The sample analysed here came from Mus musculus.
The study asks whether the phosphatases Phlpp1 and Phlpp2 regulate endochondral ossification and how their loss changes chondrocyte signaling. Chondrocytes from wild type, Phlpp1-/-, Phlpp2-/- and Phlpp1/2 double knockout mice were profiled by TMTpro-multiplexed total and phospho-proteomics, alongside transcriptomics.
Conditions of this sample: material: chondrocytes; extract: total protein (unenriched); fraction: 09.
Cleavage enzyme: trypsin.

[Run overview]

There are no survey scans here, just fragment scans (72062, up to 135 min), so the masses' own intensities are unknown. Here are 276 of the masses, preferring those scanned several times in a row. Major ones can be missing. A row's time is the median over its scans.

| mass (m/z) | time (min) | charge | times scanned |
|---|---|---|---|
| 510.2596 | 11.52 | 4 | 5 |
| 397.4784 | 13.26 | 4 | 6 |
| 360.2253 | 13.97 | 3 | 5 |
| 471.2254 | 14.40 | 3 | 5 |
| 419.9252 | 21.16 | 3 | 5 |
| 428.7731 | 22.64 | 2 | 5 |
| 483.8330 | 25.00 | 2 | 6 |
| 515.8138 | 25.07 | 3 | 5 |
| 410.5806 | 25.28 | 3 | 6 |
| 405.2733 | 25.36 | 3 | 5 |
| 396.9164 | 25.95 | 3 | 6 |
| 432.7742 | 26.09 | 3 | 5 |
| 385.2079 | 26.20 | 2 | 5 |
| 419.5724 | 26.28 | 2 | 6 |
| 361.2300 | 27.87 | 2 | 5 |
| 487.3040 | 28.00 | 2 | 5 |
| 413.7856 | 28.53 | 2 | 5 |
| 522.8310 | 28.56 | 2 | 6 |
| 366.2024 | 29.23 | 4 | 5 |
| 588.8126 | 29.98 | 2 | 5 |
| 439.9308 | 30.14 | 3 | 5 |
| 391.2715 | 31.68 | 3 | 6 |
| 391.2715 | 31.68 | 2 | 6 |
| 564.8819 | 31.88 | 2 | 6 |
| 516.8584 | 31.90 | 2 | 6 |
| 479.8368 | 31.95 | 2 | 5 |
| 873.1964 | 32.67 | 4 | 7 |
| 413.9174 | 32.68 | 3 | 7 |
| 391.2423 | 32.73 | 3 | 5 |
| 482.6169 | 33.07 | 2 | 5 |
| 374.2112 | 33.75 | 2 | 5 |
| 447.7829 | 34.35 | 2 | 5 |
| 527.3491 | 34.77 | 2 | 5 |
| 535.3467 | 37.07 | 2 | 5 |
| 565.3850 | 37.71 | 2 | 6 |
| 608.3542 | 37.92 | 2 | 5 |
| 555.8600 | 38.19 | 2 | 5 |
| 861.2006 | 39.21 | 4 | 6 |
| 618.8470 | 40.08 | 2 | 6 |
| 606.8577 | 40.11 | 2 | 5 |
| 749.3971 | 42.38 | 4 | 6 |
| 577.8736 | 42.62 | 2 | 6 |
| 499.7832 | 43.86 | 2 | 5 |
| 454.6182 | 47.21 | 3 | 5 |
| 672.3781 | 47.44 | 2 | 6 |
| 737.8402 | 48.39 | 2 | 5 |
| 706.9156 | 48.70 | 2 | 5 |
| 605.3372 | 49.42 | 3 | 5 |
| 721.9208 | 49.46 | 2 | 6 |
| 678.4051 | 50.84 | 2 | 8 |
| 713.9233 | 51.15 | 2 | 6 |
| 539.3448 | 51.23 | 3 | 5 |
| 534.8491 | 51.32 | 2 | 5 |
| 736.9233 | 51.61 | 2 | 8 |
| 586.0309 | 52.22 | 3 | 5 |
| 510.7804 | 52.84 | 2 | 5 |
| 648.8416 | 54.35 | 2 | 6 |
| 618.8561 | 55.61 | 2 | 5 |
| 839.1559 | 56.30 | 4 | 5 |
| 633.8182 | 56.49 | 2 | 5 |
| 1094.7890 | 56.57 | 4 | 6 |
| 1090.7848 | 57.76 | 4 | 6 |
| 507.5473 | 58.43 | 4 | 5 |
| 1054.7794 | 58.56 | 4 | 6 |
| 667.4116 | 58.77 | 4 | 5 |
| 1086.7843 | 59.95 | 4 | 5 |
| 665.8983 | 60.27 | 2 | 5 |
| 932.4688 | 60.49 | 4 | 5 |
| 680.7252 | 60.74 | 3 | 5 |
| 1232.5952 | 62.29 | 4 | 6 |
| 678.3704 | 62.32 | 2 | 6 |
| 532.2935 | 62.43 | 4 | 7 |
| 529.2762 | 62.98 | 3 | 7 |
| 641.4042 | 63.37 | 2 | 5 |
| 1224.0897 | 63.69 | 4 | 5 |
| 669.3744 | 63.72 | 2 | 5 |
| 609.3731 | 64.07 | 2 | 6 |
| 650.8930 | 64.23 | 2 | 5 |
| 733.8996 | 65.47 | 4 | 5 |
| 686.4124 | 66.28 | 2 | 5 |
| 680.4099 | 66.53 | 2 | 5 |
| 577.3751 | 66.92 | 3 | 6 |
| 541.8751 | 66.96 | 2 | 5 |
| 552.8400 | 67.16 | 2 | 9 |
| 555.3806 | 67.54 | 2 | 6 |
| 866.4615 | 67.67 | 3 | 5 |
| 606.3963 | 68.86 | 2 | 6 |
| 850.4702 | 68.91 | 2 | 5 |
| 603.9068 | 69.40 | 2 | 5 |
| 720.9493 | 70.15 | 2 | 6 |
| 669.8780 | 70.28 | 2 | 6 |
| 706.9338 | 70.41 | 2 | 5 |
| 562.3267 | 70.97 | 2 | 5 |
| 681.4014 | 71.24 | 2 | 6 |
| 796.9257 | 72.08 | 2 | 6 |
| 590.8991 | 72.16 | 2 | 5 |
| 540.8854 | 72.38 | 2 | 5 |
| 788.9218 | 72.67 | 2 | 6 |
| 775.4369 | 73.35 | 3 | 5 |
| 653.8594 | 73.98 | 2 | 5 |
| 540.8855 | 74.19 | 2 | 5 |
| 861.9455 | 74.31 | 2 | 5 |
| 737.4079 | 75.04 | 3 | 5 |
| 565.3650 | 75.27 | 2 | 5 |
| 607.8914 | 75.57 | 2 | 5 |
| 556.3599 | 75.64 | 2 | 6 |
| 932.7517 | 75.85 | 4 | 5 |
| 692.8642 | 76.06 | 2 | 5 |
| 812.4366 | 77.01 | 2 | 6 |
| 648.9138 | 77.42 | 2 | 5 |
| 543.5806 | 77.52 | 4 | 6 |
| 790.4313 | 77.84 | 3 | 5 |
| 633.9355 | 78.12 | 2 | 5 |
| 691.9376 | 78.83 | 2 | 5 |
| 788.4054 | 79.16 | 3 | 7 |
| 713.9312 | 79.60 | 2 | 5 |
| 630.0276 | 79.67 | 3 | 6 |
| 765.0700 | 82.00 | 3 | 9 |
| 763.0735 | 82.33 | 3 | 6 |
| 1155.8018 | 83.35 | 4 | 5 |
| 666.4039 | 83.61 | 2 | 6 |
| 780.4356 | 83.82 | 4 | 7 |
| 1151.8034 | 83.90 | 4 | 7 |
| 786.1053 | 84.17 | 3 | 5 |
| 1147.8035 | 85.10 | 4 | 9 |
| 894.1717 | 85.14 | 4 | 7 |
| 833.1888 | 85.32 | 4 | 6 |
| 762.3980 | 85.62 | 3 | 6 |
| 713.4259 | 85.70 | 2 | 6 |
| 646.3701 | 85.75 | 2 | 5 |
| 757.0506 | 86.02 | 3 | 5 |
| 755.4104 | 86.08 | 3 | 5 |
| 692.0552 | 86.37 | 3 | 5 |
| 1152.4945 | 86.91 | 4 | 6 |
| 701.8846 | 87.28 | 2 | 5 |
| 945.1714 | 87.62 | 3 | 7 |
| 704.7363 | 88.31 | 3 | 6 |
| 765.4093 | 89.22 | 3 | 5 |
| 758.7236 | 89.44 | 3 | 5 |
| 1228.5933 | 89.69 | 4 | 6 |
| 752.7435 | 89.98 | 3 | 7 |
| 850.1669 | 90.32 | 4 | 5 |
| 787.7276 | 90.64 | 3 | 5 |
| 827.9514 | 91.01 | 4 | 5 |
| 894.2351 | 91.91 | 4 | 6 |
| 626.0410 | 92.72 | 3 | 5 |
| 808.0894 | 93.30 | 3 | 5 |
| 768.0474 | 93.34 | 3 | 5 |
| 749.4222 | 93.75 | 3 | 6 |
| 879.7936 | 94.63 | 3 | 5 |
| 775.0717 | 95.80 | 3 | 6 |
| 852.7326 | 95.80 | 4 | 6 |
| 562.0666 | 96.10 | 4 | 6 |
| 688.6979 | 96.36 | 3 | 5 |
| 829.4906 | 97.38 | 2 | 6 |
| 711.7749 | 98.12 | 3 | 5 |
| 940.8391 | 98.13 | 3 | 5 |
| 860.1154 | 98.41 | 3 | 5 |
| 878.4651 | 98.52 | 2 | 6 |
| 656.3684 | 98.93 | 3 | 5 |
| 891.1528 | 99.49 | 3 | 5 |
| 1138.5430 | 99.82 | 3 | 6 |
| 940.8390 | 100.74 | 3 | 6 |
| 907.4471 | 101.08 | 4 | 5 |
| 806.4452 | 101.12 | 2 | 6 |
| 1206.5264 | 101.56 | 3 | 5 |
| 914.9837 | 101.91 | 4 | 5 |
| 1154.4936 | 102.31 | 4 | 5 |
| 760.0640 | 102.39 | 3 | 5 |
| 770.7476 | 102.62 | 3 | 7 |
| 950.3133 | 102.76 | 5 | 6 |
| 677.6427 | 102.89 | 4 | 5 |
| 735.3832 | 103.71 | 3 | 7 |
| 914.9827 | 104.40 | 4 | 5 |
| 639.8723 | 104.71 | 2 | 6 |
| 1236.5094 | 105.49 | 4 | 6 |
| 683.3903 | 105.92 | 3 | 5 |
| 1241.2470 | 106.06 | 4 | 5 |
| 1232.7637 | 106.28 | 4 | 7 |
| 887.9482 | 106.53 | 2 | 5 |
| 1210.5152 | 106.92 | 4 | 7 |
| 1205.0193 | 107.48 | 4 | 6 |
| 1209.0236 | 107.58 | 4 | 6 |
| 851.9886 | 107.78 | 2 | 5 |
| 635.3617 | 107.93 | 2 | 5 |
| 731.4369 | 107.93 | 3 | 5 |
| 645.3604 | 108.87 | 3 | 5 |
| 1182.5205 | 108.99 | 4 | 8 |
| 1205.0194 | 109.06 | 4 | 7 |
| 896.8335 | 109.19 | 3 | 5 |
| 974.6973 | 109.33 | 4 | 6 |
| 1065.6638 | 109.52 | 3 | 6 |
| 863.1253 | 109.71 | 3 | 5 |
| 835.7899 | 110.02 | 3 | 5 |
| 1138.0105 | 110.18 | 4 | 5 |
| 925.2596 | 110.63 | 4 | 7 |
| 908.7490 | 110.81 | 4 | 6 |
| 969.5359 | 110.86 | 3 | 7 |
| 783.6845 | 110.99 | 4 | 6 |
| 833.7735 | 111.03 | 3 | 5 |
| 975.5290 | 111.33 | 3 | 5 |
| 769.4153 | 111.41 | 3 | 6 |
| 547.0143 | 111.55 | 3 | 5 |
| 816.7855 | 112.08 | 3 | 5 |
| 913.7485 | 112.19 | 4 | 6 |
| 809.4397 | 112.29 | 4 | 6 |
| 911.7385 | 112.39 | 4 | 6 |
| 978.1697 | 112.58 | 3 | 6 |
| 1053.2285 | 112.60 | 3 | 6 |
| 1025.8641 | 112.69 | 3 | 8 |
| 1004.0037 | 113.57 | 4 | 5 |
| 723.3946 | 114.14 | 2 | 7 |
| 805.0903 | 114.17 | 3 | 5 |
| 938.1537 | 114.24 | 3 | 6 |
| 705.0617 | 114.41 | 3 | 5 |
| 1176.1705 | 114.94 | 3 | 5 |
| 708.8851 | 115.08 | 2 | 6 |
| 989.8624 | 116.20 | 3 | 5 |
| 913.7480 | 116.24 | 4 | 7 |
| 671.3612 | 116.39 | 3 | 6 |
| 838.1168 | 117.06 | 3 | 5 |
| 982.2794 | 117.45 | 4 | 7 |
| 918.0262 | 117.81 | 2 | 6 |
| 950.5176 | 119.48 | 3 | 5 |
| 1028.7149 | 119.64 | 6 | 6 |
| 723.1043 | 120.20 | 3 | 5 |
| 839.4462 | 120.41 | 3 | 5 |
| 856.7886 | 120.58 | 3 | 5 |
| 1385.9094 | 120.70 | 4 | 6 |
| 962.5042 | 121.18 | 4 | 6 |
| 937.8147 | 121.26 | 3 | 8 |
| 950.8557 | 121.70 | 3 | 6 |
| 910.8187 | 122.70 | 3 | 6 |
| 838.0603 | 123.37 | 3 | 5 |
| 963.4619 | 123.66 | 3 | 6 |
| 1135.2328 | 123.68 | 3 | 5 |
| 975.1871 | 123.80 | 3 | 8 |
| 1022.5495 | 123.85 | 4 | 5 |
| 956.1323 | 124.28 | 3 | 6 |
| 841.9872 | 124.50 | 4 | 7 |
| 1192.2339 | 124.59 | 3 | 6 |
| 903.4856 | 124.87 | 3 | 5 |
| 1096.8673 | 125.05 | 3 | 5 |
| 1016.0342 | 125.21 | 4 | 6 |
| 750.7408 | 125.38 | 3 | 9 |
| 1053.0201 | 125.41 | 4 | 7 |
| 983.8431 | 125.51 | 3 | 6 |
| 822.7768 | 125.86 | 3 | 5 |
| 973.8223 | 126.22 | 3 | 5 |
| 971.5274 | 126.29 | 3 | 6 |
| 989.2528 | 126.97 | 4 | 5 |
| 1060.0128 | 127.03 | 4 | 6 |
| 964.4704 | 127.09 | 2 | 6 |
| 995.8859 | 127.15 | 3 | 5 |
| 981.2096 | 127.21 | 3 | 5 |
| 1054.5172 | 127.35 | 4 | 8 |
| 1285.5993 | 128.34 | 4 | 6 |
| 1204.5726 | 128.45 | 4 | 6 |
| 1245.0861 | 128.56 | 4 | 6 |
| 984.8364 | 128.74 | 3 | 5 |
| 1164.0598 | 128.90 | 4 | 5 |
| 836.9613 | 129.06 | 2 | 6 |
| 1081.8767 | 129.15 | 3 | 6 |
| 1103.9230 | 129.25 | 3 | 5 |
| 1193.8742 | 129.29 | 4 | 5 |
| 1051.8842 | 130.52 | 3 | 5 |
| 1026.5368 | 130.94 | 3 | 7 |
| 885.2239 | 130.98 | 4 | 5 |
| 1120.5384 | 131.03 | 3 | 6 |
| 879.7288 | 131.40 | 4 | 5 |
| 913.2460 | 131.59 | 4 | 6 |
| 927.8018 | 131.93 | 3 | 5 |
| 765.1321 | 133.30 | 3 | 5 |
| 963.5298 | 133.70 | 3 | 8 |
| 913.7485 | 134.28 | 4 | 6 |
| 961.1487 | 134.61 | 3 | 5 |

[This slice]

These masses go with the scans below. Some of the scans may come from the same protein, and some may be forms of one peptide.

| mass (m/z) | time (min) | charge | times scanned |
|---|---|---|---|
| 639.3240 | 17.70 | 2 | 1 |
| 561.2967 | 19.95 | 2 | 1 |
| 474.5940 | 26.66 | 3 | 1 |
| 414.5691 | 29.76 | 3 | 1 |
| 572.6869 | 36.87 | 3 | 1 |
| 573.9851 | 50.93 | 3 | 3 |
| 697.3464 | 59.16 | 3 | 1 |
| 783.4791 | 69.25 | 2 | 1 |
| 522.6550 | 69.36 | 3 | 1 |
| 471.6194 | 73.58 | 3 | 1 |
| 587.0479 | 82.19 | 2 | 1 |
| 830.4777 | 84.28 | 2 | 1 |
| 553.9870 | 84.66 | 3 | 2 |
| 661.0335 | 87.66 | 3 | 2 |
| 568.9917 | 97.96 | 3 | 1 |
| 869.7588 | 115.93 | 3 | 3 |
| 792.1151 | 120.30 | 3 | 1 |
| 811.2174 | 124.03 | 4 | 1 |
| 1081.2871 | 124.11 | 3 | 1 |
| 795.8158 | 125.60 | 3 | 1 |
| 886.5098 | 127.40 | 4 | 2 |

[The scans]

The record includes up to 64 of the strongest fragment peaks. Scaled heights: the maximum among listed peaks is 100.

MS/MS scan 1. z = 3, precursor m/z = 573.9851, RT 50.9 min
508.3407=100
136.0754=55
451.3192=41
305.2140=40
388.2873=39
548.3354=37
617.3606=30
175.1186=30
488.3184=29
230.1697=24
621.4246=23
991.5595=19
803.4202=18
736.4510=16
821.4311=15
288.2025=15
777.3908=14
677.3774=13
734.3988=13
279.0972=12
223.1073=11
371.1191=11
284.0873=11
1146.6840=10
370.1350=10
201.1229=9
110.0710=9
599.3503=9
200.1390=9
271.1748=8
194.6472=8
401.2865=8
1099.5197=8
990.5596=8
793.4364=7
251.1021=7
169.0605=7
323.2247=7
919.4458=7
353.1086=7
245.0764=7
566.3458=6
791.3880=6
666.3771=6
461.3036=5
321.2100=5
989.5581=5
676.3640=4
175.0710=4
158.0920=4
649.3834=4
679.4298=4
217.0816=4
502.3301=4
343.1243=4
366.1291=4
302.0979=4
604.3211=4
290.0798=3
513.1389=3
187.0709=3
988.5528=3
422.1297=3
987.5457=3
ID: K[+304.2071]DEGSYDLGK[+304.2071]
Probability correct: 0.99
Protein: Syndecan-4 (Sdc4, O35988)
Identified fragments: {"y2": 508.3407, "immonium Y": 136.0754, "y1": 451.3192, "whole tag": 305.2140, "b2": 548.3354, "y3": 621.4246, "b5-H2O": 803.4202, "y4": 736.4510, "b5": 821.4311, "b3": 677.3774, "b4": 734.3988, "internal YD": 279.0972, "internal SY-CO": 223.1073, "internal DEG-H2O": 284.0873, "b7": 1099.5197, "a5": 793.4364, "internal SY": 251.1021, "internal EG-H2O": 169.0605, "internal DE": 245.0764, "a3": 649.3834, "internal DE-CO": 217.0816, "internal SYD": 366.1291, "internal DEG": 302.0979, "internal EG": 187.0709}

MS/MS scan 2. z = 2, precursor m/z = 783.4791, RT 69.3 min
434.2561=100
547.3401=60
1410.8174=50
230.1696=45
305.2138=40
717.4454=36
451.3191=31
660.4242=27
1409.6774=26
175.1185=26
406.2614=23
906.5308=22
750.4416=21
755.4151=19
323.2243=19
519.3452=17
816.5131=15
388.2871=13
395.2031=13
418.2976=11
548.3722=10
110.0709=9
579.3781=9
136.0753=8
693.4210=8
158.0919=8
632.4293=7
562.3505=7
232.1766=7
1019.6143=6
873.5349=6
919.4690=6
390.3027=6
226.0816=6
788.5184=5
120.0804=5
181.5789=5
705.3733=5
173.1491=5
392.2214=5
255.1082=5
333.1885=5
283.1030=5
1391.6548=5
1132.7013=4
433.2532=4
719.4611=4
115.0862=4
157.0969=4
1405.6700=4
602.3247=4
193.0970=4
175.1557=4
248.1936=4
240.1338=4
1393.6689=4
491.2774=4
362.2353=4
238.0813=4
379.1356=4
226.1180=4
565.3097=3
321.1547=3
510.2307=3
ID: [+304.2071]-EIIGVGNQK[+304.2071]
Probability correct: 0.99
Protein: HEAT repeat-containing protein 1 (Heatr1, G3X9B1)
Identified fragments: {"b1": 434.2561, "b2": 547.3401, "whole tag": 305.2138, "b4": 717.4454, "y1": 451.3191, "b3": 660.4242, "a1": 406.2614, "y6": 906.5308, "y4": 750.4416, "a2": 519.3452, "b5": 816.5131, "y2": 579.3781, "y3": 693.4210, "a3": 632.4293, "y2-NH3": 562.3505, "y7": 1019.6143, "b6": 873.5349, "a5": 788.5184, "y8": 1132.7013, "internal GV": 157.0969}

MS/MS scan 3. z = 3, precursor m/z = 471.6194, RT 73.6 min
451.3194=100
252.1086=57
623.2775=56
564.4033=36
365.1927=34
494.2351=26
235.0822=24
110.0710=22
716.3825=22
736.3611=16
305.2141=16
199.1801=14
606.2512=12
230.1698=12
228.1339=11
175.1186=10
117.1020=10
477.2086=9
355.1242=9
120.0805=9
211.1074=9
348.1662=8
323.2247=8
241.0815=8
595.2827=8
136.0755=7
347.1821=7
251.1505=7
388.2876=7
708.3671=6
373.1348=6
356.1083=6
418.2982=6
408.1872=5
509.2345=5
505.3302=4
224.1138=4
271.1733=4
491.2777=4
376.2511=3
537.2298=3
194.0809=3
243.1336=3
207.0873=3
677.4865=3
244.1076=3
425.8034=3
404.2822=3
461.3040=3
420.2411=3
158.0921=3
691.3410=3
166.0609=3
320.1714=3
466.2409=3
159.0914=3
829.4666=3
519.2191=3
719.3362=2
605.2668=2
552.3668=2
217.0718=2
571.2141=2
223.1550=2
ID: NHLEEILIK[+304.2071]
Probability correct: 0.99
Protein: HEAT repeat-containing protein 1 (Heatr1, G3X9B1)
Identified fragments: {"y1": 451.3194, "b2": 252.1086, "b5": 623.2775, "y2": 564.4033, "b3": 365.1927, "b4": 494.2351, "b2-NH3": 235.0822, "immonium H": 110.0710, "b6": 736.3611, "whole tag": 305.2141, "b5-NH3": 606.2512, "b4-NH3": 477.2086, "b3-NH3": 348.1662, "a5": 595.2827, "b3-H2O": 347.1821, "internal HL": 251.1505, "a6": 708.3671, "internal HLEE": 509.2345, "a2": 224.1138, "internal LE": 243.1336, "y3": 677.4865, "a4": 466.2409, "b6-NH3": 719.3362, "b5-H2O": 605.2668, "internal HL-CO": 223.1550}

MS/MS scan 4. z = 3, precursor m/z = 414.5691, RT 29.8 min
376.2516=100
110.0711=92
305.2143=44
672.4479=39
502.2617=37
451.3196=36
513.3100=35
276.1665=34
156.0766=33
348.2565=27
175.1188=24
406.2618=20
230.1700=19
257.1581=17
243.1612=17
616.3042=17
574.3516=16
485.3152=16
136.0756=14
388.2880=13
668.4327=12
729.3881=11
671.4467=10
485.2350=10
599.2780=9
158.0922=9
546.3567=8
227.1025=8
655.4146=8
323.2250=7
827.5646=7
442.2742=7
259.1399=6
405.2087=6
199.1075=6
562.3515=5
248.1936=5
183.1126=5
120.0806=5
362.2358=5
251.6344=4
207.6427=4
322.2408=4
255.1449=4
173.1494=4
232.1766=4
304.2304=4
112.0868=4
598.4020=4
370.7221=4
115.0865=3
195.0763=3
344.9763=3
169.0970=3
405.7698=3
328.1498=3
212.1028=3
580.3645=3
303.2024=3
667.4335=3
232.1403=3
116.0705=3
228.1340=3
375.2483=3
ID: [+304.2071]-AHLNPETR
Probability correct: 0.99
Protein: Nucleolar and spindle-associated protein 1 (Nusap1, Q9ERH4)
Identified fragments: {"b1": 376.2516, "immonium H": 110.0711, "whole tag": 305.2143, "y4": 502.2617, "b2": 513.3100, "y2": 276.1665, "a1": 348.2565, "y1": 175.1188, "b2++": 257.1581, "y5": 616.3042, "a2": 485.3152, "y6": 729.3881, "y4-NH3": 485.2350, "y5-NH3": 599.2780, "y1-NH3": 158.0922, "internal PE": 227.1025, "y2-NH3": 259.1399, "y3": 405.2087, "internal PE-CO": 199.1075, "y4++": 251.6344, "immonium R-NH3": 112.0868, "a3": 598.4020, "b4++": 370.7221, "internal PET": 328.1498, "internal NP": 212.1028, "internal LN": 228.1340}

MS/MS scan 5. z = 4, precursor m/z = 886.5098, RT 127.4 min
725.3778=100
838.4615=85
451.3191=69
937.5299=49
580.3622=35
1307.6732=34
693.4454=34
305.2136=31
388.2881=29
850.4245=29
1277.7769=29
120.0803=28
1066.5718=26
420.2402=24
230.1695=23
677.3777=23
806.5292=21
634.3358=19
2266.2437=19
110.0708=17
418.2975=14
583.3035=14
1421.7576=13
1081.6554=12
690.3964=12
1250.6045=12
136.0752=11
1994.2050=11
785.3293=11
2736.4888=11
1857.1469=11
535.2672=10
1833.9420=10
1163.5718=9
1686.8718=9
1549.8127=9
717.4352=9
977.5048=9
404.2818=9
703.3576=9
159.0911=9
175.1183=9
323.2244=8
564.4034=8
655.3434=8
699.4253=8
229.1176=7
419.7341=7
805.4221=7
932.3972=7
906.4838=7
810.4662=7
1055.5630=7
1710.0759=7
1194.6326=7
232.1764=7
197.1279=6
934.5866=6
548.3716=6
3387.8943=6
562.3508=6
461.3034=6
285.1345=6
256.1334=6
ID: [+304.2071]-DYAAIVEQNLQHFK[+304.2071]PVFQLLEK[+304.2071]
Probability correct: 0.99
Protein: Dermatan-sulfate epimerase (Dse, Q8BLI4)
Identified fragments: {"b4": 725.3778, "b5": 838.4615, "y1": 451.3191, "b6": 937.5299, "y2": 580.3622, "y3": 693.4454, "whole tag": 305.2136, "y8": 1277.7769, "immonium F": 120.0803, "b7": 1066.5718, "b1": 420.2402, "y4": 806.5292, "b14": 2266.2437, "immonium H": 110.0708, "b2": 583.3035, "b10": 1421.7576, "y6": 1081.6554, "immonium Y": 136.0752, "y11": 1994.2050, "y10": 1857.1469, "b13": 1833.9420, "b12": 1686.8718, "b11": 1549.8127, "internal HFK[+304.2071]": 717.4352, "internal VE": 229.1176, "a5": 810.4662, "y9": 1710.0759, "b8": 1194.6326, "internal PV": 197.1279, "y5": 934.5866, "y2-H2O": 562.3508, "internal HF": 285.1345}

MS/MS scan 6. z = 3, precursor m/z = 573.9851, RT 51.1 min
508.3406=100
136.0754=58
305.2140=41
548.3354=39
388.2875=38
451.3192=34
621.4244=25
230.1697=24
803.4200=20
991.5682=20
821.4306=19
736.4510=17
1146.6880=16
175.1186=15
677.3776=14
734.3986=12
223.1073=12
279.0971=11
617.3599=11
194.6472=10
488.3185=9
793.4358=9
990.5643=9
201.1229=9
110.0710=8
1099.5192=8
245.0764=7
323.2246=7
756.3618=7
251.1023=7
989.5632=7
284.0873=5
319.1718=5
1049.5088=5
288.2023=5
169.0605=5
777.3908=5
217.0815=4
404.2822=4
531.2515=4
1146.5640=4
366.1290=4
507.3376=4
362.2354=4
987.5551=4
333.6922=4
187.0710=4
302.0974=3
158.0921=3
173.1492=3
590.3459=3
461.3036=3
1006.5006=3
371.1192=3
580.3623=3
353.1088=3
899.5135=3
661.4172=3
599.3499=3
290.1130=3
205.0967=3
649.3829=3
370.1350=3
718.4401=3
The same precursor as scan 1 and at about the same time. Recurring here: scan 1's b3, b4, b5, b7, y1, y2, y3 and y4.
ID: K[+304.2071]DEGSYDLGK[+304.2071]
Probability correct: 0.98
Protein: Syndecan-4 (Sdc4, O35988)
Identified fragments: {"y2": 508.3406, "immonium Y": 136.0754, "whole tag": 305.2140, "b2": 548.3354, "y1": 451.3192, "y3": 621.4244, "b5-H2O": 803.4200, "b5": 821.4306, "y4": 736.4510, "b3": 677.3776, "b4": 734.3986, "internal SY-CO": 223.1073, "internal YD": 279.0971, "a5": 793.4358, "b7": 1099.5192, "internal DE": 245.0764, "internal SY": 251.1023, "internal DEG-H2O": 284.0873, "internal EG-H2O": 169.0605, "internal DE-CO": 217.0815, "internal SYD": 366.1290, "internal EG": 187.0710, "internal DEG": 302.0974, "y5": 899.5135, "a3": 649.3829, "y4-H2O": 718.4401}

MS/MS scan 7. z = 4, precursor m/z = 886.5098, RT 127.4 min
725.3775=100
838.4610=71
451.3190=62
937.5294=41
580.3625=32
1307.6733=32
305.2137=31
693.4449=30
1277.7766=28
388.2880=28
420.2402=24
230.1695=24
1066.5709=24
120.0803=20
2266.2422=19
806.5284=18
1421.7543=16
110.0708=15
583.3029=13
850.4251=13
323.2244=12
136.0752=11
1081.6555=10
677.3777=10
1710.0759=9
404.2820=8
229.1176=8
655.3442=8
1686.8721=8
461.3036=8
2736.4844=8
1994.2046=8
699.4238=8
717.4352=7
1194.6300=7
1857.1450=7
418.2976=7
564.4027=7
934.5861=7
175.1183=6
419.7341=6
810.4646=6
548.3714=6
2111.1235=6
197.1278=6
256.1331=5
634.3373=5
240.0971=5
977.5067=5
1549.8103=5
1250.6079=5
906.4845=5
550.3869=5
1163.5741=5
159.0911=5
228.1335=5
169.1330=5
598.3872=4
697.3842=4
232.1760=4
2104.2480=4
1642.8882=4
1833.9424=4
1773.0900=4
The same precursor as scan 5 and at about the same time. The peaks in common include that scan's y3, y4, y5, y6, y8, y9, y10 and y11.
ID: [+304.2071]-DYAAIVEQNLQHFK[+304.2071]PVFQLLEK[+304.2071]
Probability correct: 0.99
Protein: Dermatan-sulfate epimerase (Dse, Q8BLI4)
Identified fragments: {"b4": 725.3775, "b5": 838.4610, "y1": 451.3190, "b6": 937.5294, "y2": 580.3625, "whole tag": 305.2137, "y3": 693.4449, "y8": 1277.7766, "b1": 420.2402, "b7": 1066.5709, "immonium F": 120.0803, "b14": 2266.2422, "y4": 806.5284, "b10": 1421.7543, "immonium H": 110.0708, "b2": 583.3029, "immonium Y": 136.0752, "y6": 1081.6555, "y9": 1710.0759, "internal VE": 229.1176, "b12": 1686.8721, "y11": 1994.2046, "internal HFK[+304.2071]": 717.4352, "b8": 1194.6300, "y10": 1857.1450, "y5": 934.5861, "a5": 810.4646, "internal PV": 197.1278, "b11": 1549.8103, "internal NL": 228.1335, "internal PV-CO": 169.1330, "a4": 697.3842, "y12-H2O": 2104.2480, "b13": 1833.9424}

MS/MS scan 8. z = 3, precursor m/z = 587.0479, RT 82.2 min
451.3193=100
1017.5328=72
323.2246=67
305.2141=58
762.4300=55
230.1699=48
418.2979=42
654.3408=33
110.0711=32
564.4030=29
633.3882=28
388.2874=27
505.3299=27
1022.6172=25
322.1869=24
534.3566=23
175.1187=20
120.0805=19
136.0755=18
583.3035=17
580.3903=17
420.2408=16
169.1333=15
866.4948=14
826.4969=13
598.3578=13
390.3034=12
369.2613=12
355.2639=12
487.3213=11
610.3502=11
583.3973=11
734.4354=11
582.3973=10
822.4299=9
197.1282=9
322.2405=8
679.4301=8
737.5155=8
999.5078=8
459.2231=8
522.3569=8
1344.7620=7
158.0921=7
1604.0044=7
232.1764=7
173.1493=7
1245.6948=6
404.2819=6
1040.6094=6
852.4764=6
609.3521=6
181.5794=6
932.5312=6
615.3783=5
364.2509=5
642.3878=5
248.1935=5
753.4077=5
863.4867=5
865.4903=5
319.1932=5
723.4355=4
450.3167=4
ID: [+304.2071]-K[+304.2071]PVFDLK[+304.2071]
Probability correct: 0.98
Protein: Nucleolar and spindle-associated protein 1 (Nusap1, Q9ERH4)
Identified fragments: {"y1": 451.3193, "whole tag": 305.2141, "y2": 564.4030, "y6": 1022.6172, "immonium F": 120.0805, "y4": 826.4969, "b1++": 369.2613, "y3": 679.4301, "b1": 737.5155}

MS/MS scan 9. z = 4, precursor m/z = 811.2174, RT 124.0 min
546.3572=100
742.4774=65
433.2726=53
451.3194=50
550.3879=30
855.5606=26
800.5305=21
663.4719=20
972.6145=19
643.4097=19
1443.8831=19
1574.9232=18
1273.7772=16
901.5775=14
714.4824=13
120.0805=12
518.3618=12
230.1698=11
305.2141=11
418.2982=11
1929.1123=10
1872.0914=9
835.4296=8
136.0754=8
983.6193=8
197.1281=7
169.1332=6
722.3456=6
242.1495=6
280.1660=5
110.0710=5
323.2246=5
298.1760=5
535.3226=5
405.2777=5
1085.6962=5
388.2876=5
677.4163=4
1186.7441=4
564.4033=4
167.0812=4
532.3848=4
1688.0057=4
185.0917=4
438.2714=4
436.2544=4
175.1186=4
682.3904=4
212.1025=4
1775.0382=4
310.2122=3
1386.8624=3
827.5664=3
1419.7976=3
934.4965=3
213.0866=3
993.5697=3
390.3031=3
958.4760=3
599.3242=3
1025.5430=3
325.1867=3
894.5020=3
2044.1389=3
ID: [+304.2071]-QIPVLQTNN[+0.9840]GPSLMGLSTIATHLVK[+304.2071]
Probability correct: 0.80
Runners-up: [+304.2071]-QIPVLQTN[+0.9840]NGPSLMGLSTIATHLVK[+304.2071] (prob. 0.05)
Protein: Eukaryotic translation elongation factor 1 epsilon-1 (Eef1e1, Q9D1M4)
Identified fragments, assuming the first: {"b2": 546.3572, "b4": 742.4774, "b1": 433.2726, "y1": 451.3194, "y2": 550.3879, "b5": 855.5606, "y4": 800.5305, "y3": 663.4719, "y6": 972.6145, "b3": 643.4097, "y11": 1443.8831, "y12": 1574.9232, "y9": 1273.7772, "y5": 901.5775, "a4": 714.4824, "a2": 518.3618, "whole tag": 305.2141, "y16": 1929.1123, "y15": 1872.0914, "b6": 983.6193, "internal PV": 197.1281, "internal PV-CO": 169.1332, "internal LQ": 242.1495, "internal PSL-H2O": 280.1660, "immonium H": 110.0710, "internal PSL": 298.1760, "a1": 405.2777, "y7": 1085.6962, "y8": 1186.7441, "internal PS-H2O": 167.0812, "y13": 1688.0057, "internal PS": 185.0917, "internal PVLQ": 438.2714, "y14": 1775.0382, "internal IPV": 310.2122, "y10": 1386.8624, "a5": 827.5664, "internal PSLMGL": 599.3242, "y17": 2044.1389}

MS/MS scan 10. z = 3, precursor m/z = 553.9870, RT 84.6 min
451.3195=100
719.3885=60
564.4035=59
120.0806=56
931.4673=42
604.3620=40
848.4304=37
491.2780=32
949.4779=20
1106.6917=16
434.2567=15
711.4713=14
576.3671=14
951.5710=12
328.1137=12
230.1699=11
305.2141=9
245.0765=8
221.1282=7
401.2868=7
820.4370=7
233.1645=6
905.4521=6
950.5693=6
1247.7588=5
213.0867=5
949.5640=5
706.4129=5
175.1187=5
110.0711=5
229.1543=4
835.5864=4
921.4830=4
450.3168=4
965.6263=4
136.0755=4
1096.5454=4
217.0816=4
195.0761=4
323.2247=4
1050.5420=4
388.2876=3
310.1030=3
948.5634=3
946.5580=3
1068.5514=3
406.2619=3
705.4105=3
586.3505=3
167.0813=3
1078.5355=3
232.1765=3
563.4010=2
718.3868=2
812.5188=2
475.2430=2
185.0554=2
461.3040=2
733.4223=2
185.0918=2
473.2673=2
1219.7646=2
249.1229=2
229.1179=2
ID: [+304.2071]-EGIDETFIK[+304.2071]
Probability correct: 0.99
Protein: HEAT repeat-containing protein 1 (Heatr1, G3X9B1)
Identified fragments: {"y1": 451.3195, "b4": 719.3885, "y2": 564.4035, "immonium F": 120.0806, "b6-H2O": 931.4673, "b3": 604.3620, "b5": 848.4304, "b2": 491.2780, "b6": 949.4779, "b1": 434.2567, "y3": 711.4713, "a3": 576.3671, "whole tag": 305.2141, "internal DE": 245.0765, "internal TF-CO": 221.1282, "a5": 820.4370, "a6": 921.4830, "b7": 1096.5454, "internal DE-CO": 217.0816, "a7": 1068.5514, "a1": 406.2619, "b3-H2O": 586.3505, "b7-H2O": 1078.5355, "y4": 812.5188, "b2-H2O": 473.2673, "internal TF": 249.1229, "internal ID": 229.1179}

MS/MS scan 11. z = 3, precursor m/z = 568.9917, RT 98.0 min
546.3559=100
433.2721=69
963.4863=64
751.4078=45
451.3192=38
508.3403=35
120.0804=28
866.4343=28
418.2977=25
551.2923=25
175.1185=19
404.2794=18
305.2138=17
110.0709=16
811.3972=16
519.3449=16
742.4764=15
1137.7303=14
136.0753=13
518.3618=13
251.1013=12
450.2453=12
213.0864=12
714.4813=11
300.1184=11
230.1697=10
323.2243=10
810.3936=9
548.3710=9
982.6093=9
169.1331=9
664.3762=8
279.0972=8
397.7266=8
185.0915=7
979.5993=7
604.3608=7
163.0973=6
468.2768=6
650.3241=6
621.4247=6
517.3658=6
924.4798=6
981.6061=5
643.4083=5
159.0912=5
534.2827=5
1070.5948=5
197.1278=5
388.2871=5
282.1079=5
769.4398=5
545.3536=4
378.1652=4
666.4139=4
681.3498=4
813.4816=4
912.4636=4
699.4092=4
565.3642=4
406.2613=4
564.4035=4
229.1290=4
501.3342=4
ID: [+304.2071]-QLPVPDSITGFAR
Probability correct: 0.99
Protein: CDGSH iron-sulfur domain-containing protein 2 (Cisd2, Q9CQB5)
Identified fragments: {"b2": 546.3559, "b1": 433.2721, "y9": 963.4863, "y7": 751.4078, "immonium F": 120.0804, "y8": 866.4343, "y5": 551.2923, "y1": 175.1185, "whole tag": 305.2138, "b4": 742.4764, "a2": 518.3618, "y4": 450.2453, "internal PD": 213.0864, "a4": 714.4813, "internal PDS": 300.1184, "internal PV-CO": 169.1331, "y6": 664.3762, "internal PD-CO": 185.0915, "b3": 643.4083, "internal PV": 197.1278, "internal PDS-H2O": 282.1079, "y2-NH3": 229.1290}

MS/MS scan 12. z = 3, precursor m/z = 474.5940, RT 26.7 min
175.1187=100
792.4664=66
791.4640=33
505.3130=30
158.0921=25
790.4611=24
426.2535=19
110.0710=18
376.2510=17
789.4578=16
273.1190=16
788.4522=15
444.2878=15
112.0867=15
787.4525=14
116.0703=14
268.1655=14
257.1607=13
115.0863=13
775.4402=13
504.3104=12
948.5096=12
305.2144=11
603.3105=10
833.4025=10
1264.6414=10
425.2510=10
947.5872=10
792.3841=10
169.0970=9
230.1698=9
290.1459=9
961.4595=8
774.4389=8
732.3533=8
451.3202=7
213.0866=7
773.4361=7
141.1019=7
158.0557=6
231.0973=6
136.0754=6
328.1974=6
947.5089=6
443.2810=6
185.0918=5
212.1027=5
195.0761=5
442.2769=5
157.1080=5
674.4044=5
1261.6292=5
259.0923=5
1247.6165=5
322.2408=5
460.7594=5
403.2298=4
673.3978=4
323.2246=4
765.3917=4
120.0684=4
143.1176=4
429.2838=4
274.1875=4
ID: [+304.2071]-RQTEEAIDR
Probability correct: 0.99
Protein: Dermatan-sulfate epimerase (Dse, Q8BLI4)
Identified fragments: {"y1": 175.1187, "y1-NH3": 158.0921, "y2-NH3": 273.1190, "immonium R-NH3": 112.0867, "b5": 948.5096, "whole tag": 305.2144, "y5": 603.3105, "y7": 833.4025, "y2": 290.1459, "y8": 961.4595, "y6": 732.3533, "y1-H2O": 157.1080, "y3": 403.2298, "b3-NH3": 673.3978}

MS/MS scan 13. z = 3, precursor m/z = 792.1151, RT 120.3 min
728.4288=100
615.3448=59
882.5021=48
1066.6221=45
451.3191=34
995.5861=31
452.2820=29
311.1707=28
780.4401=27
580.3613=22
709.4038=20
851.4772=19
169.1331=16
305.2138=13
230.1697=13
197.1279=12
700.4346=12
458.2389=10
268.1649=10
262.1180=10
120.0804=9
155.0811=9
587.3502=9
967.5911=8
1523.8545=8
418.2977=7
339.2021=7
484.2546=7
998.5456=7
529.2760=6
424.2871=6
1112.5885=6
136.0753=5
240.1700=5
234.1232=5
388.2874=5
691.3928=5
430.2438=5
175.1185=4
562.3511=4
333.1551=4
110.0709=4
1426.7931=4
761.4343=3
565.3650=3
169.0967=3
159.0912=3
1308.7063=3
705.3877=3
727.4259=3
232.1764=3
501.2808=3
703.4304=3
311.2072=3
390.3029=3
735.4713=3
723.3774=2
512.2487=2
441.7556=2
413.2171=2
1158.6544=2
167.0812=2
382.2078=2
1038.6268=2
ID: not identified

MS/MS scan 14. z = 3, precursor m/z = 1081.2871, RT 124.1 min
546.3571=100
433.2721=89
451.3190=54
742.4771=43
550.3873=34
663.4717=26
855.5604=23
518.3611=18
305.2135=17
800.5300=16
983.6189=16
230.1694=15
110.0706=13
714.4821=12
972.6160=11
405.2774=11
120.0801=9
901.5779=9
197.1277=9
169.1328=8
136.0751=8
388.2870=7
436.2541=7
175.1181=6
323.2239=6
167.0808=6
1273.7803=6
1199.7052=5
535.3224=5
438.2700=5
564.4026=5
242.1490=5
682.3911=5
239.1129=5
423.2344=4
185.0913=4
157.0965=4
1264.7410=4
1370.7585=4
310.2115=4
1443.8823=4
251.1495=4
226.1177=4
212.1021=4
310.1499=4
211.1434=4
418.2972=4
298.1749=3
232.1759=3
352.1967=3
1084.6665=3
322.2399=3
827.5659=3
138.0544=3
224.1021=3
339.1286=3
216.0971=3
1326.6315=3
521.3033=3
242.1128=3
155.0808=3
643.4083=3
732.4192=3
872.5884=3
ID: [+304.2071]-QIPVLQTN[+0.9840]NGPSLMGLSTIATHLVK[+304.2071]
Probability correct: 0.50
Runners-up: [+304.2071]-QIPVLQTNN[+0.9840]GPSLMGLSTIATHLVK[+304.2071] (prob. 0.40)
Protein: Eukaryotic translation elongation factor 1 epsilon-1 (Eef1e1, Q9D1M4)
Identified fragments, assuming the first: {"b2": 546.3571, "b1": 433.2721, "y1": 451.3190, "b4": 742.4771, "y2": 550.3873, "y3": 663.4717, "b5": 855.5604, "a2": 518.3611, "whole tag": 305.2135, "y4": 800.5300, "b6": 983.6189, "immonium H": 110.0706, "a4": 714.4821, "y6": 972.6160, "a1": 405.2774, "y5": 901.5779, "internal PV": 197.1277, "internal PV-CO": 169.1328, "internal PS-H2O": 167.0808, "y9": 1273.7803, "internal PVLQ": 438.2700, "internal LQ": 242.1490, "internal TH": 239.1129, "internal IATH": 423.2344, "internal PS": 185.0913, "internal PS-CO": 157.0965, "b10": 1370.7585, "internal IPV": 310.2115, "y11": 1443.8823, "internal HL": 251.1495, "internal ATH": 310.1499, "internal IP": 211.1434, "internal PSL": 298.1749, "internal THL": 352.1967, "b7": 1084.6665, "a5": 827.5659, "internal GPS-H2O": 224.1021, "internal GPS": 242.1128, "internal GP": 155.0808, "b3": 643.4083}

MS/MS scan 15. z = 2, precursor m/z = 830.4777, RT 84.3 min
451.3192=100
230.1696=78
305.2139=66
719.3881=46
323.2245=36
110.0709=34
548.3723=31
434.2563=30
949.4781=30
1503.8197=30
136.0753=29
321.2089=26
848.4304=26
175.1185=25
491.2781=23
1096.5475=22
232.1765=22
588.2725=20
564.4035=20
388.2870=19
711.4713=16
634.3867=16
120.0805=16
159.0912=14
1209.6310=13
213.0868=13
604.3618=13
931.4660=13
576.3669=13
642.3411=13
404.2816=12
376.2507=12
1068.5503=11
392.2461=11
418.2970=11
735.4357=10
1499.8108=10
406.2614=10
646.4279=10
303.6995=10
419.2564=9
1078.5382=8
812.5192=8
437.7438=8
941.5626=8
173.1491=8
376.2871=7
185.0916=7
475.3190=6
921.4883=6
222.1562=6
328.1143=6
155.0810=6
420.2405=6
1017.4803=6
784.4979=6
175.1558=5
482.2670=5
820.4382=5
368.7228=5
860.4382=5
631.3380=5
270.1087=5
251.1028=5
Same neutral mass as scan 10, in a different charge state and at about the same time. Recurring here: that scan's b4, b5, b6, b7, y1, y2, y3 and y4.
ID: [+304.2071]-EGIDETFIK[+304.2071]
Probability correct: 0.99
Protein: HEAT repeat-containing protein 1 (Heatr1, G3X9B1)
Identified fragments: {"y1": 451.3192, "whole tag": 305.2139, "b4": 719.3881, "b1": 434.2563, "b6": 949.4781, "b5": 848.4304, "b2": 491.2781, "b7": 1096.5475, "y2": 564.4035, "y3": 711.4713, "immonium F": 120.0805, "b8": 1209.6310, "b3": 604.3618, "b6-H2O": 931.4660, "a3": 576.3669, "a7": 1068.5503, "a1": 406.2614, "b7-H2O": 1078.5382, "y4": 812.5192, "y5": 941.5626, "a6": 921.4883, "a5": 820.4382}

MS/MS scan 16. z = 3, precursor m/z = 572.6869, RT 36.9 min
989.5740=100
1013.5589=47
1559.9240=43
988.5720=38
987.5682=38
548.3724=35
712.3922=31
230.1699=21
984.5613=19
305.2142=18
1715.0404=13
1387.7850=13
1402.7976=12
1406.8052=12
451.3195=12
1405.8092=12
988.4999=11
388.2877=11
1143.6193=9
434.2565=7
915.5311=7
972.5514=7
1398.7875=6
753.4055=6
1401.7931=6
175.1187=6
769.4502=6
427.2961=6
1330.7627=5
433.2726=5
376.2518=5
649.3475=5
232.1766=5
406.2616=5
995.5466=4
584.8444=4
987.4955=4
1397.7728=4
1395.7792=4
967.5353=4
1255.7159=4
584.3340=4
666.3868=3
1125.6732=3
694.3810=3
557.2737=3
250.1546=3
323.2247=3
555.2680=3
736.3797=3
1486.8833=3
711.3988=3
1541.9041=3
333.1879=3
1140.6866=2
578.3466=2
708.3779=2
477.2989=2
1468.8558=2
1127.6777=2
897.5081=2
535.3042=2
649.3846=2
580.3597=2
ID: [+304.2071]-ETNSK[+304.2071]PK[+304.2071]
Probability correct: 0.90
Protein: ATP-dependent RNA helicase DDX24 (Ddx24, Q9ESV0)
Identified fragments: {"y2": 548.3724, "whole tag": 305.2142, "y1": 451.3195, "b1": 434.2565, "b3": 649.3475, "a1": 406.2616, "b5++": 584.8444, "b4": 736.3797, "b2": 535.3042}

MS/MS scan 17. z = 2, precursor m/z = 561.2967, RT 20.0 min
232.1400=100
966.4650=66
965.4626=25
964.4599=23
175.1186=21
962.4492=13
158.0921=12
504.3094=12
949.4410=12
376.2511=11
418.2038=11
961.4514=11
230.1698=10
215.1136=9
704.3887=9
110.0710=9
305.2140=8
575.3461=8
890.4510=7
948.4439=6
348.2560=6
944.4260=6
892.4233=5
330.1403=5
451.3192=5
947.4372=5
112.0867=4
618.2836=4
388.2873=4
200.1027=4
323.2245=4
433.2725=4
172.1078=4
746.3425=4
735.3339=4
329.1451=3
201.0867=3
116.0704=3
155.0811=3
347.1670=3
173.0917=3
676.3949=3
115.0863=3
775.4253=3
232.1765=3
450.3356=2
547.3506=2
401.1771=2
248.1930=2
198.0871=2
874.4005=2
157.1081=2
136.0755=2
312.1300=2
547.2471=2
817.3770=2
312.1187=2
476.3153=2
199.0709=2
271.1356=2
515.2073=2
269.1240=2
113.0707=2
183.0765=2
ID: [+304.2071]-AQAEADGR
Probability correct: 0.99
Protein: Bromo adjacent homology domain-containing 1 protein (Bahd1, Q497V6)
Identified fragments: {"y2": 232.1400, "y1": 175.1186, "y1-NH3": 158.0921, "b2": 504.3094, "b1": 376.2511, "y4": 418.2038, "y2-NH3": 215.1136, "b4": 704.3887, "whole tag": 305.2140, "b3": 575.3461, "b6": 890.4510, "a1": 348.2560, "y3-NH3": 330.1403, "immonium R-NH3": 112.0867, "y6": 618.2836, "internal QA": 200.1027, "internal QA-CO": 172.1078, "y7": 746.3425, "internal QAE": 329.1451, "internal AE": 201.0867, "y3": 347.1670, "internal AE-CO": 173.0917, "a4": 676.3949, "b5": 775.4253, "a3": 547.3506, "y4-NH3": 401.1771, "y1-H2O": 157.1081, "y5": 547.2471, "a2": 476.3153, "internal AE-H2O": 183.0765}

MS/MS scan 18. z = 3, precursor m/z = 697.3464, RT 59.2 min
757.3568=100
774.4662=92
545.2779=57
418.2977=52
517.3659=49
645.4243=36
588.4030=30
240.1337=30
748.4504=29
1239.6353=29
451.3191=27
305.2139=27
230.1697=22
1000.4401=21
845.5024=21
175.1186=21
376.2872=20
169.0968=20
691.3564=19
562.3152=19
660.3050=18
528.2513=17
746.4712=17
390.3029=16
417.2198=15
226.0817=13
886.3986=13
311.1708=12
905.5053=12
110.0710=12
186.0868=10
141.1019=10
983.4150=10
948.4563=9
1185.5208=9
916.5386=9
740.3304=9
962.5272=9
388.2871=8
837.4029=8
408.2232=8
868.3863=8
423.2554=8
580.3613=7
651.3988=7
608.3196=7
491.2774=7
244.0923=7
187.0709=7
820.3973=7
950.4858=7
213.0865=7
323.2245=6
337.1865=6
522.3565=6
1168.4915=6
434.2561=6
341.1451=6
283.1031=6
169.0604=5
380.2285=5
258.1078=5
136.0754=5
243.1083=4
ID: [+304.2071]-LVAGEMGQNEPDQGGQR
Probability correct: 0.99
Protein: 3-hydroxyacyl-CoA dehydrogenase type-2 (Hsd17b10, O08756)
Identified fragments: {"y7": 757.3568, "b5": 774.4662, "y5": 545.2779, "b1": 418.2977, "b2": 517.3659, "b4": 645.4243, "b3": 588.4030, "whole tag": 305.2139, "y9": 1000.4401, "y1": 175.1186, "y6": 660.3050, "y5-NH3": 528.2513, "a5": 746.4712, "a1": 390.3029, "y4": 417.2198, "internal NE-H2O": 226.0817, "y8": 886.3986, "b6": 905.5053, "internal GQ": 186.0868, "y9-NH3": 983.4150, "y11": 1185.5208, "y7-NH3": 740.3304, "b7": 962.5272, "y8-H2O": 868.3863, "internal NE": 244.0923, "internal GE": 187.0709, "internal PD": 213.0865, "y11-NH3": 1168.4915, "internal NEP": 341.1451, "internal GE-H2O": 169.0604, "internal AGE": 258.1078, "internal QN": 243.1083}

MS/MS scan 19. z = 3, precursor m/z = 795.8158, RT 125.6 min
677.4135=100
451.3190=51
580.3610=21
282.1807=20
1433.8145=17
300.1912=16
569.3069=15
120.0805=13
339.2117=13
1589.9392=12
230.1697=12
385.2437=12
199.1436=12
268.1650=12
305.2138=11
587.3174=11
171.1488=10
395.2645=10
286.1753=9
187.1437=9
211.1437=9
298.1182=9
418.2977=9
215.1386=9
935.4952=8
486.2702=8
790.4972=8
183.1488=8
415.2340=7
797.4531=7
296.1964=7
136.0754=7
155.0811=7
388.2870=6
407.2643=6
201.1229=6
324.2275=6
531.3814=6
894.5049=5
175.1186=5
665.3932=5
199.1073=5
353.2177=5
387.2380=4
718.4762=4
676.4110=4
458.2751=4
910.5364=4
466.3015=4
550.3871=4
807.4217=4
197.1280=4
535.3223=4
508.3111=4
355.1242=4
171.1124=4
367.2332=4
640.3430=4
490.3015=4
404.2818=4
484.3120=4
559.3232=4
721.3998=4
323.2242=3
ID: VVTIAPGLFATPLLTTLPEK[+304.2071]
Probability correct: 0.90
Protein: 3-hydroxyacyl-CoA dehydrogenase type-2 (Hsd17b10, O08756)
Identified fragments: {"y3": 677.4135, "y1": 451.3190, "y2": 580.3610, "b3-H2O": 282.1807, "b3": 300.1912, "immonium F": 120.0805, "y3++": 339.2117, "internal VTIA": 385.2437, "b2": 199.1436, "internal PGL": 268.1650, "whole tag": 305.2138, "internal PGLFAT": 587.3174, "a2": 171.1488, "b4-H2O": 395.2645, "internal TIA": 286.1753, "internal TI-CO": 187.1437, "internal PL": 211.1437, "internal TI": 215.1386, "internal PGLFA": 486.2702, "y4": 790.4972, "internal PL-CO": 183.1488, "internal PGLF": 415.2340, "internal PG": 155.0811, "internal VT": 201.1229, "internal PLL": 324.2275, "internal TP": 199.1073, "y4-NH3++": 387.2380, "b5-H2O": 466.3015, "internal TI-H2O": 197.1280, "internal GL": 171.1124, "b5": 484.3120}

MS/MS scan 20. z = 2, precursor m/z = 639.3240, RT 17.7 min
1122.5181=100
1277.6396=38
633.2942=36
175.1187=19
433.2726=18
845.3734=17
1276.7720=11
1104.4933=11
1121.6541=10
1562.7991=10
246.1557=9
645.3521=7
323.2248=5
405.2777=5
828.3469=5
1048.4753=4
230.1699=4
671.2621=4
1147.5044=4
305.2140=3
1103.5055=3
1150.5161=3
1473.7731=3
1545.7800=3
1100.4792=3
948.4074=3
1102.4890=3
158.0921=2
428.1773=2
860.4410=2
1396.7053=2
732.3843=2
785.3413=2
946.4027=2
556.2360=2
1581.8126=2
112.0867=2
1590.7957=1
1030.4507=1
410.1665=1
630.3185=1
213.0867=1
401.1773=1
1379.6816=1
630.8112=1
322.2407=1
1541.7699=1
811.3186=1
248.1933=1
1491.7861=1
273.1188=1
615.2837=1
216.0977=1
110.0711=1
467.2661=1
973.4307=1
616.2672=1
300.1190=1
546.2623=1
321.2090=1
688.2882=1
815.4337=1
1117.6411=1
ID: [+304.2071]-QPDSQQDR
Probability correct: 0.99
Protein: Nuclear exosome regulator NRDE2 (Nrde2, Q80XC6)
Identified fragments: {"prec": 1277.6396, "y5": 633.2942, "y1": 175.1187, "b1": 433.2726, "y7": 845.3734, "b3": 645.3521, "a1": 405.2777, "y7-NH3": 828.3469, "internal PDSQQD": 671.2621, "whole tag": 305.2140, "y1-NH3": 158.0921, "internal PDSQ": 428.1773, "b5": 860.4410, "b4": 732.3843, "internal PDSQQ": 556.2360, "immonium R-NH3": 112.0867, "prec-H2O++": 630.3185, "y3-NH3": 401.1773, "prec-NH3++": 630.8112, "y2-NH3": 273.1188, "y5-H2O": 615.2837, "y5-NH3": 616.2672, "internal PDS": 300.1190, "y4": 546.2623}

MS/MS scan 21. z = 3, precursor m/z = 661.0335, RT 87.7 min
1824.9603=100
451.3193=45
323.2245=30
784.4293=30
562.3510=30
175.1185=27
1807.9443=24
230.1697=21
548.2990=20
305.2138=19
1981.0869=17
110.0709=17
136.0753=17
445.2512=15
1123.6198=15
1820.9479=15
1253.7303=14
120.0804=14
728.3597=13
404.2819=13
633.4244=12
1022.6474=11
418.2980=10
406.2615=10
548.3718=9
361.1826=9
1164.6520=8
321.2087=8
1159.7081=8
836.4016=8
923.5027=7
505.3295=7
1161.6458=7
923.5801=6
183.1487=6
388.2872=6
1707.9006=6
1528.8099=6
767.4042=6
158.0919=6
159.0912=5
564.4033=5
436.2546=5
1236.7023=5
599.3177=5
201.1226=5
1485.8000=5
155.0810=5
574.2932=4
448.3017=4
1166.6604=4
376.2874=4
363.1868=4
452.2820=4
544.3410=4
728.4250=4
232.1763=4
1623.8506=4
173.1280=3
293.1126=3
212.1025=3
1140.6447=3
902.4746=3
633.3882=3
ID: [+304.2071]-MYELSLRPIEGNVR
Probability correct: 0.99
Protein: Rho GTPase-activating protein 35 (Arhgap35, Q91YM2)
Identified fragments: {"y7": 784.4293, "y1": 175.1185, "whole tag": 305.2138, "prec": 1981.0869, "immonium Y": 136.0753, "y4": 445.2512, "y10-NH3": 1123.6198, "y11": 1253.7303, "b3": 728.3597, "y8-NH3": 923.5027, "b12": 1707.9006, "y13-NH3": 1528.8099, "y7-NH3": 767.4042, "y1-NH3": 158.0919, "b1": 436.2546, "y11-NH3": 1236.7023, "b2": 599.3177, "y5": 574.2932, "y10": 1140.6447}

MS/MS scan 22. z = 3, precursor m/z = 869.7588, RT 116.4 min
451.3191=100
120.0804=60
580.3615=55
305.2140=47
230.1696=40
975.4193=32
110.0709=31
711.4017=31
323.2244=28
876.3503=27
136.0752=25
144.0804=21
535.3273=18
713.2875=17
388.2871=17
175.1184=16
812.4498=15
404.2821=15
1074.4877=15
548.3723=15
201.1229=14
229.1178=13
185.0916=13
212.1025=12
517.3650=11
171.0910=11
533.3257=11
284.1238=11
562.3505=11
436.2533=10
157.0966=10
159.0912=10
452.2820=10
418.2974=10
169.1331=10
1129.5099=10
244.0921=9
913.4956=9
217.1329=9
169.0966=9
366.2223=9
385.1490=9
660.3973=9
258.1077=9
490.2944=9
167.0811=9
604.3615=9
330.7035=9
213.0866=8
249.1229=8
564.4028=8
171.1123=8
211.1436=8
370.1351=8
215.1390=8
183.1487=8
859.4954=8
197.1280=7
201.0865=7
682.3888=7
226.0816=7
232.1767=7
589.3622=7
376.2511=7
ID: no confident match

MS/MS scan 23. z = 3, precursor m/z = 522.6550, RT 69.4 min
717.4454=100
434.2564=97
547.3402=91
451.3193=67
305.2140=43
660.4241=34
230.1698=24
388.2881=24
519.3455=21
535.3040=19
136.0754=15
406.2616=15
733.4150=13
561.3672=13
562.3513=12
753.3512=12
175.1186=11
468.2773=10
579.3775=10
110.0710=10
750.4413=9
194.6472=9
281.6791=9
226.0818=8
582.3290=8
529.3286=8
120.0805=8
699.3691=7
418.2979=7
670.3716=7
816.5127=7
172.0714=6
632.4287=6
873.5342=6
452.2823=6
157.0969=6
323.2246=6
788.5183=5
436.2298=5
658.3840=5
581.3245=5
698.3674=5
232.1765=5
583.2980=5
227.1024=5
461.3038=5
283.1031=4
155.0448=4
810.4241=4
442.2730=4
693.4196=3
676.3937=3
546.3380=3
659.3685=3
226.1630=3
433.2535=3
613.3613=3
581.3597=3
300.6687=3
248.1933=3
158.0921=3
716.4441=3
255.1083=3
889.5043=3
Same neutral mass as scan 2, in a different charge state and at about the same time. The peaks in common include scan 2's b3, b4, b5, b6, y1, y2, y3 and y4.
ID: [+304.2071]-EIIGVGNQK[+304.2071]
Probability correct: 0.99
Protein: HEAT repeat-containing protein 1 (Heatr1, G3X9B1)
Identified fragments: {"b4": 717.4454, "b1": 434.2564, "b2": 547.3402, "y1": 451.3193, "whole tag": 305.2140, "b3": 660.4241, "a2": 519.3455, "a1": 406.2616, "y4-NH3": 733.4150, "y2-H2O": 561.3672, "y2-NH3": 562.3513, "y2": 579.3775, "y4": 750.4413, "y2-NH3++": 281.6791, "b2-H2O": 529.3286, "b5": 816.5127, "internal GN": 172.0714, "a3": 632.4287, "b6": 873.5342, "internal GV": 157.0969, "a5": 788.5183, "y3": 693.4196, "y3-NH3": 676.3937, "y1++": 226.1630, "y6-NH3": 889.5043}

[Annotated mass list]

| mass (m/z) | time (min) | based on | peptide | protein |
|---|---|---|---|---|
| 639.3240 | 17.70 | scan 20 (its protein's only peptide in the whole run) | [+304.2071]-QPDSQQDR | Nrde2 (rests on one peptide) |
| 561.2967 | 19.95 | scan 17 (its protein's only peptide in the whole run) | [+304.2071]-AQAEADGR | Bahd1 (rests on one peptide) |
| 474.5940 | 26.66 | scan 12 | [+304.2071]-RQTEEAIDR | Dse |
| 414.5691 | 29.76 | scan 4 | [+304.2071]-AHLNPETR | Nusap1 |
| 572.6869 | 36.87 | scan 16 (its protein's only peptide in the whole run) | [+304.2071]-ETNSK[+304.2071]PK[+304.2071] | Ddx24 (rests on one peptide) |
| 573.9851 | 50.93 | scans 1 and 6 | K[+304.2071]DEGSYDLGK[+304.2071] | Sdc4 |
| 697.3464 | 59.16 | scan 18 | [+304.2071]-LVAGEMGQNEPDQGGQR | Hsd17b10 |
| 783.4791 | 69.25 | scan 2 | [+304.2071]-EIIGVGNQK[+304.2071] | Heatr1 |
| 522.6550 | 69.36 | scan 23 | [+304.2071]-EIIGVGNQK[+304.2071] | Heatr1 |
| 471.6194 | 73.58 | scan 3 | NHLEEILIK[+304.2071] | Heatr1 |
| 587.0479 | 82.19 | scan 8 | [+304.2071]-K[+304.2071]PVFDLK[+304.2071] | Nusap1 |
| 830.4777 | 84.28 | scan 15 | [+304.2071]-EGIDETFIK[+304.2071] | Heatr1 |
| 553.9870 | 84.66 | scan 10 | [+304.2071]-EGIDETFIK[+304.2071] | Heatr1 |
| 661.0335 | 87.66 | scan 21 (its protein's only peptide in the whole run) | [+304.2071]-MYELSLRPIEGNVR | Arhgap35 (rests on one peptide) |
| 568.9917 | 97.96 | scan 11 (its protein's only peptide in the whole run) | [+304.2071]-QLPVPDSITGFAR | Cisd2 (rests on one peptide) |
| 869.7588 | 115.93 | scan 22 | unknown | - |
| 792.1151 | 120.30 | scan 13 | unknown | - |
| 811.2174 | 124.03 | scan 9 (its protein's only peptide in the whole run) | [+304.2071]-QIPVLQTNN[+0.9840]GPSLMGLSTIATHLVK[+304.2071] (uncertain) | Eef1e1 (rests on one peptide) |
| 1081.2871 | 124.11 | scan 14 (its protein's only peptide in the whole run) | [+304.2071]-QIPVLQTN[+0.9840]NGPSLMGLSTIATHLVK[+304.2071] (uncertain) | Eef1e1 (rests on one peptide) |
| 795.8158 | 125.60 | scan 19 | VVTIAPGLFATPLLTTLPEK[+304.2071] | Hsd17b10 |
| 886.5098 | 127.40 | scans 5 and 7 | [+304.2071]-DYAAIVEQNLQHFK[+304.2071]PVFQLLEK[+304.2071] | Dse |

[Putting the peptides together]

- Scans 2, 3, 10, 15 and 23: 3 peptides of HEAT repeat-containing protein 1 (Heatr1, G3X9B1). These scans cover residues 377-385, 511-519 and 655-663 of its 2143 residues.
- Scans 4 and 8: 2 peptides of Nucleolar and spindle-associated protein 1 (Nusap1, Q9ERH4). These scans cover residues 41-48 and 340-346 of its 427 residues.
- Scans 5, 7 and 12: 2 peptides of Dermatan-sulfate epimerase (Dse, Q8BLI4). These scans cover residues 737-758 and 784-792 of its 958 residues.
- Scans 18 and 19: 2 peptides of 3-hydroxyacyl-CoA dehydrogenase type-2 (Hsd17b10, O08756). These scans cover residues 131-147 and 193-212 of its 261 residues.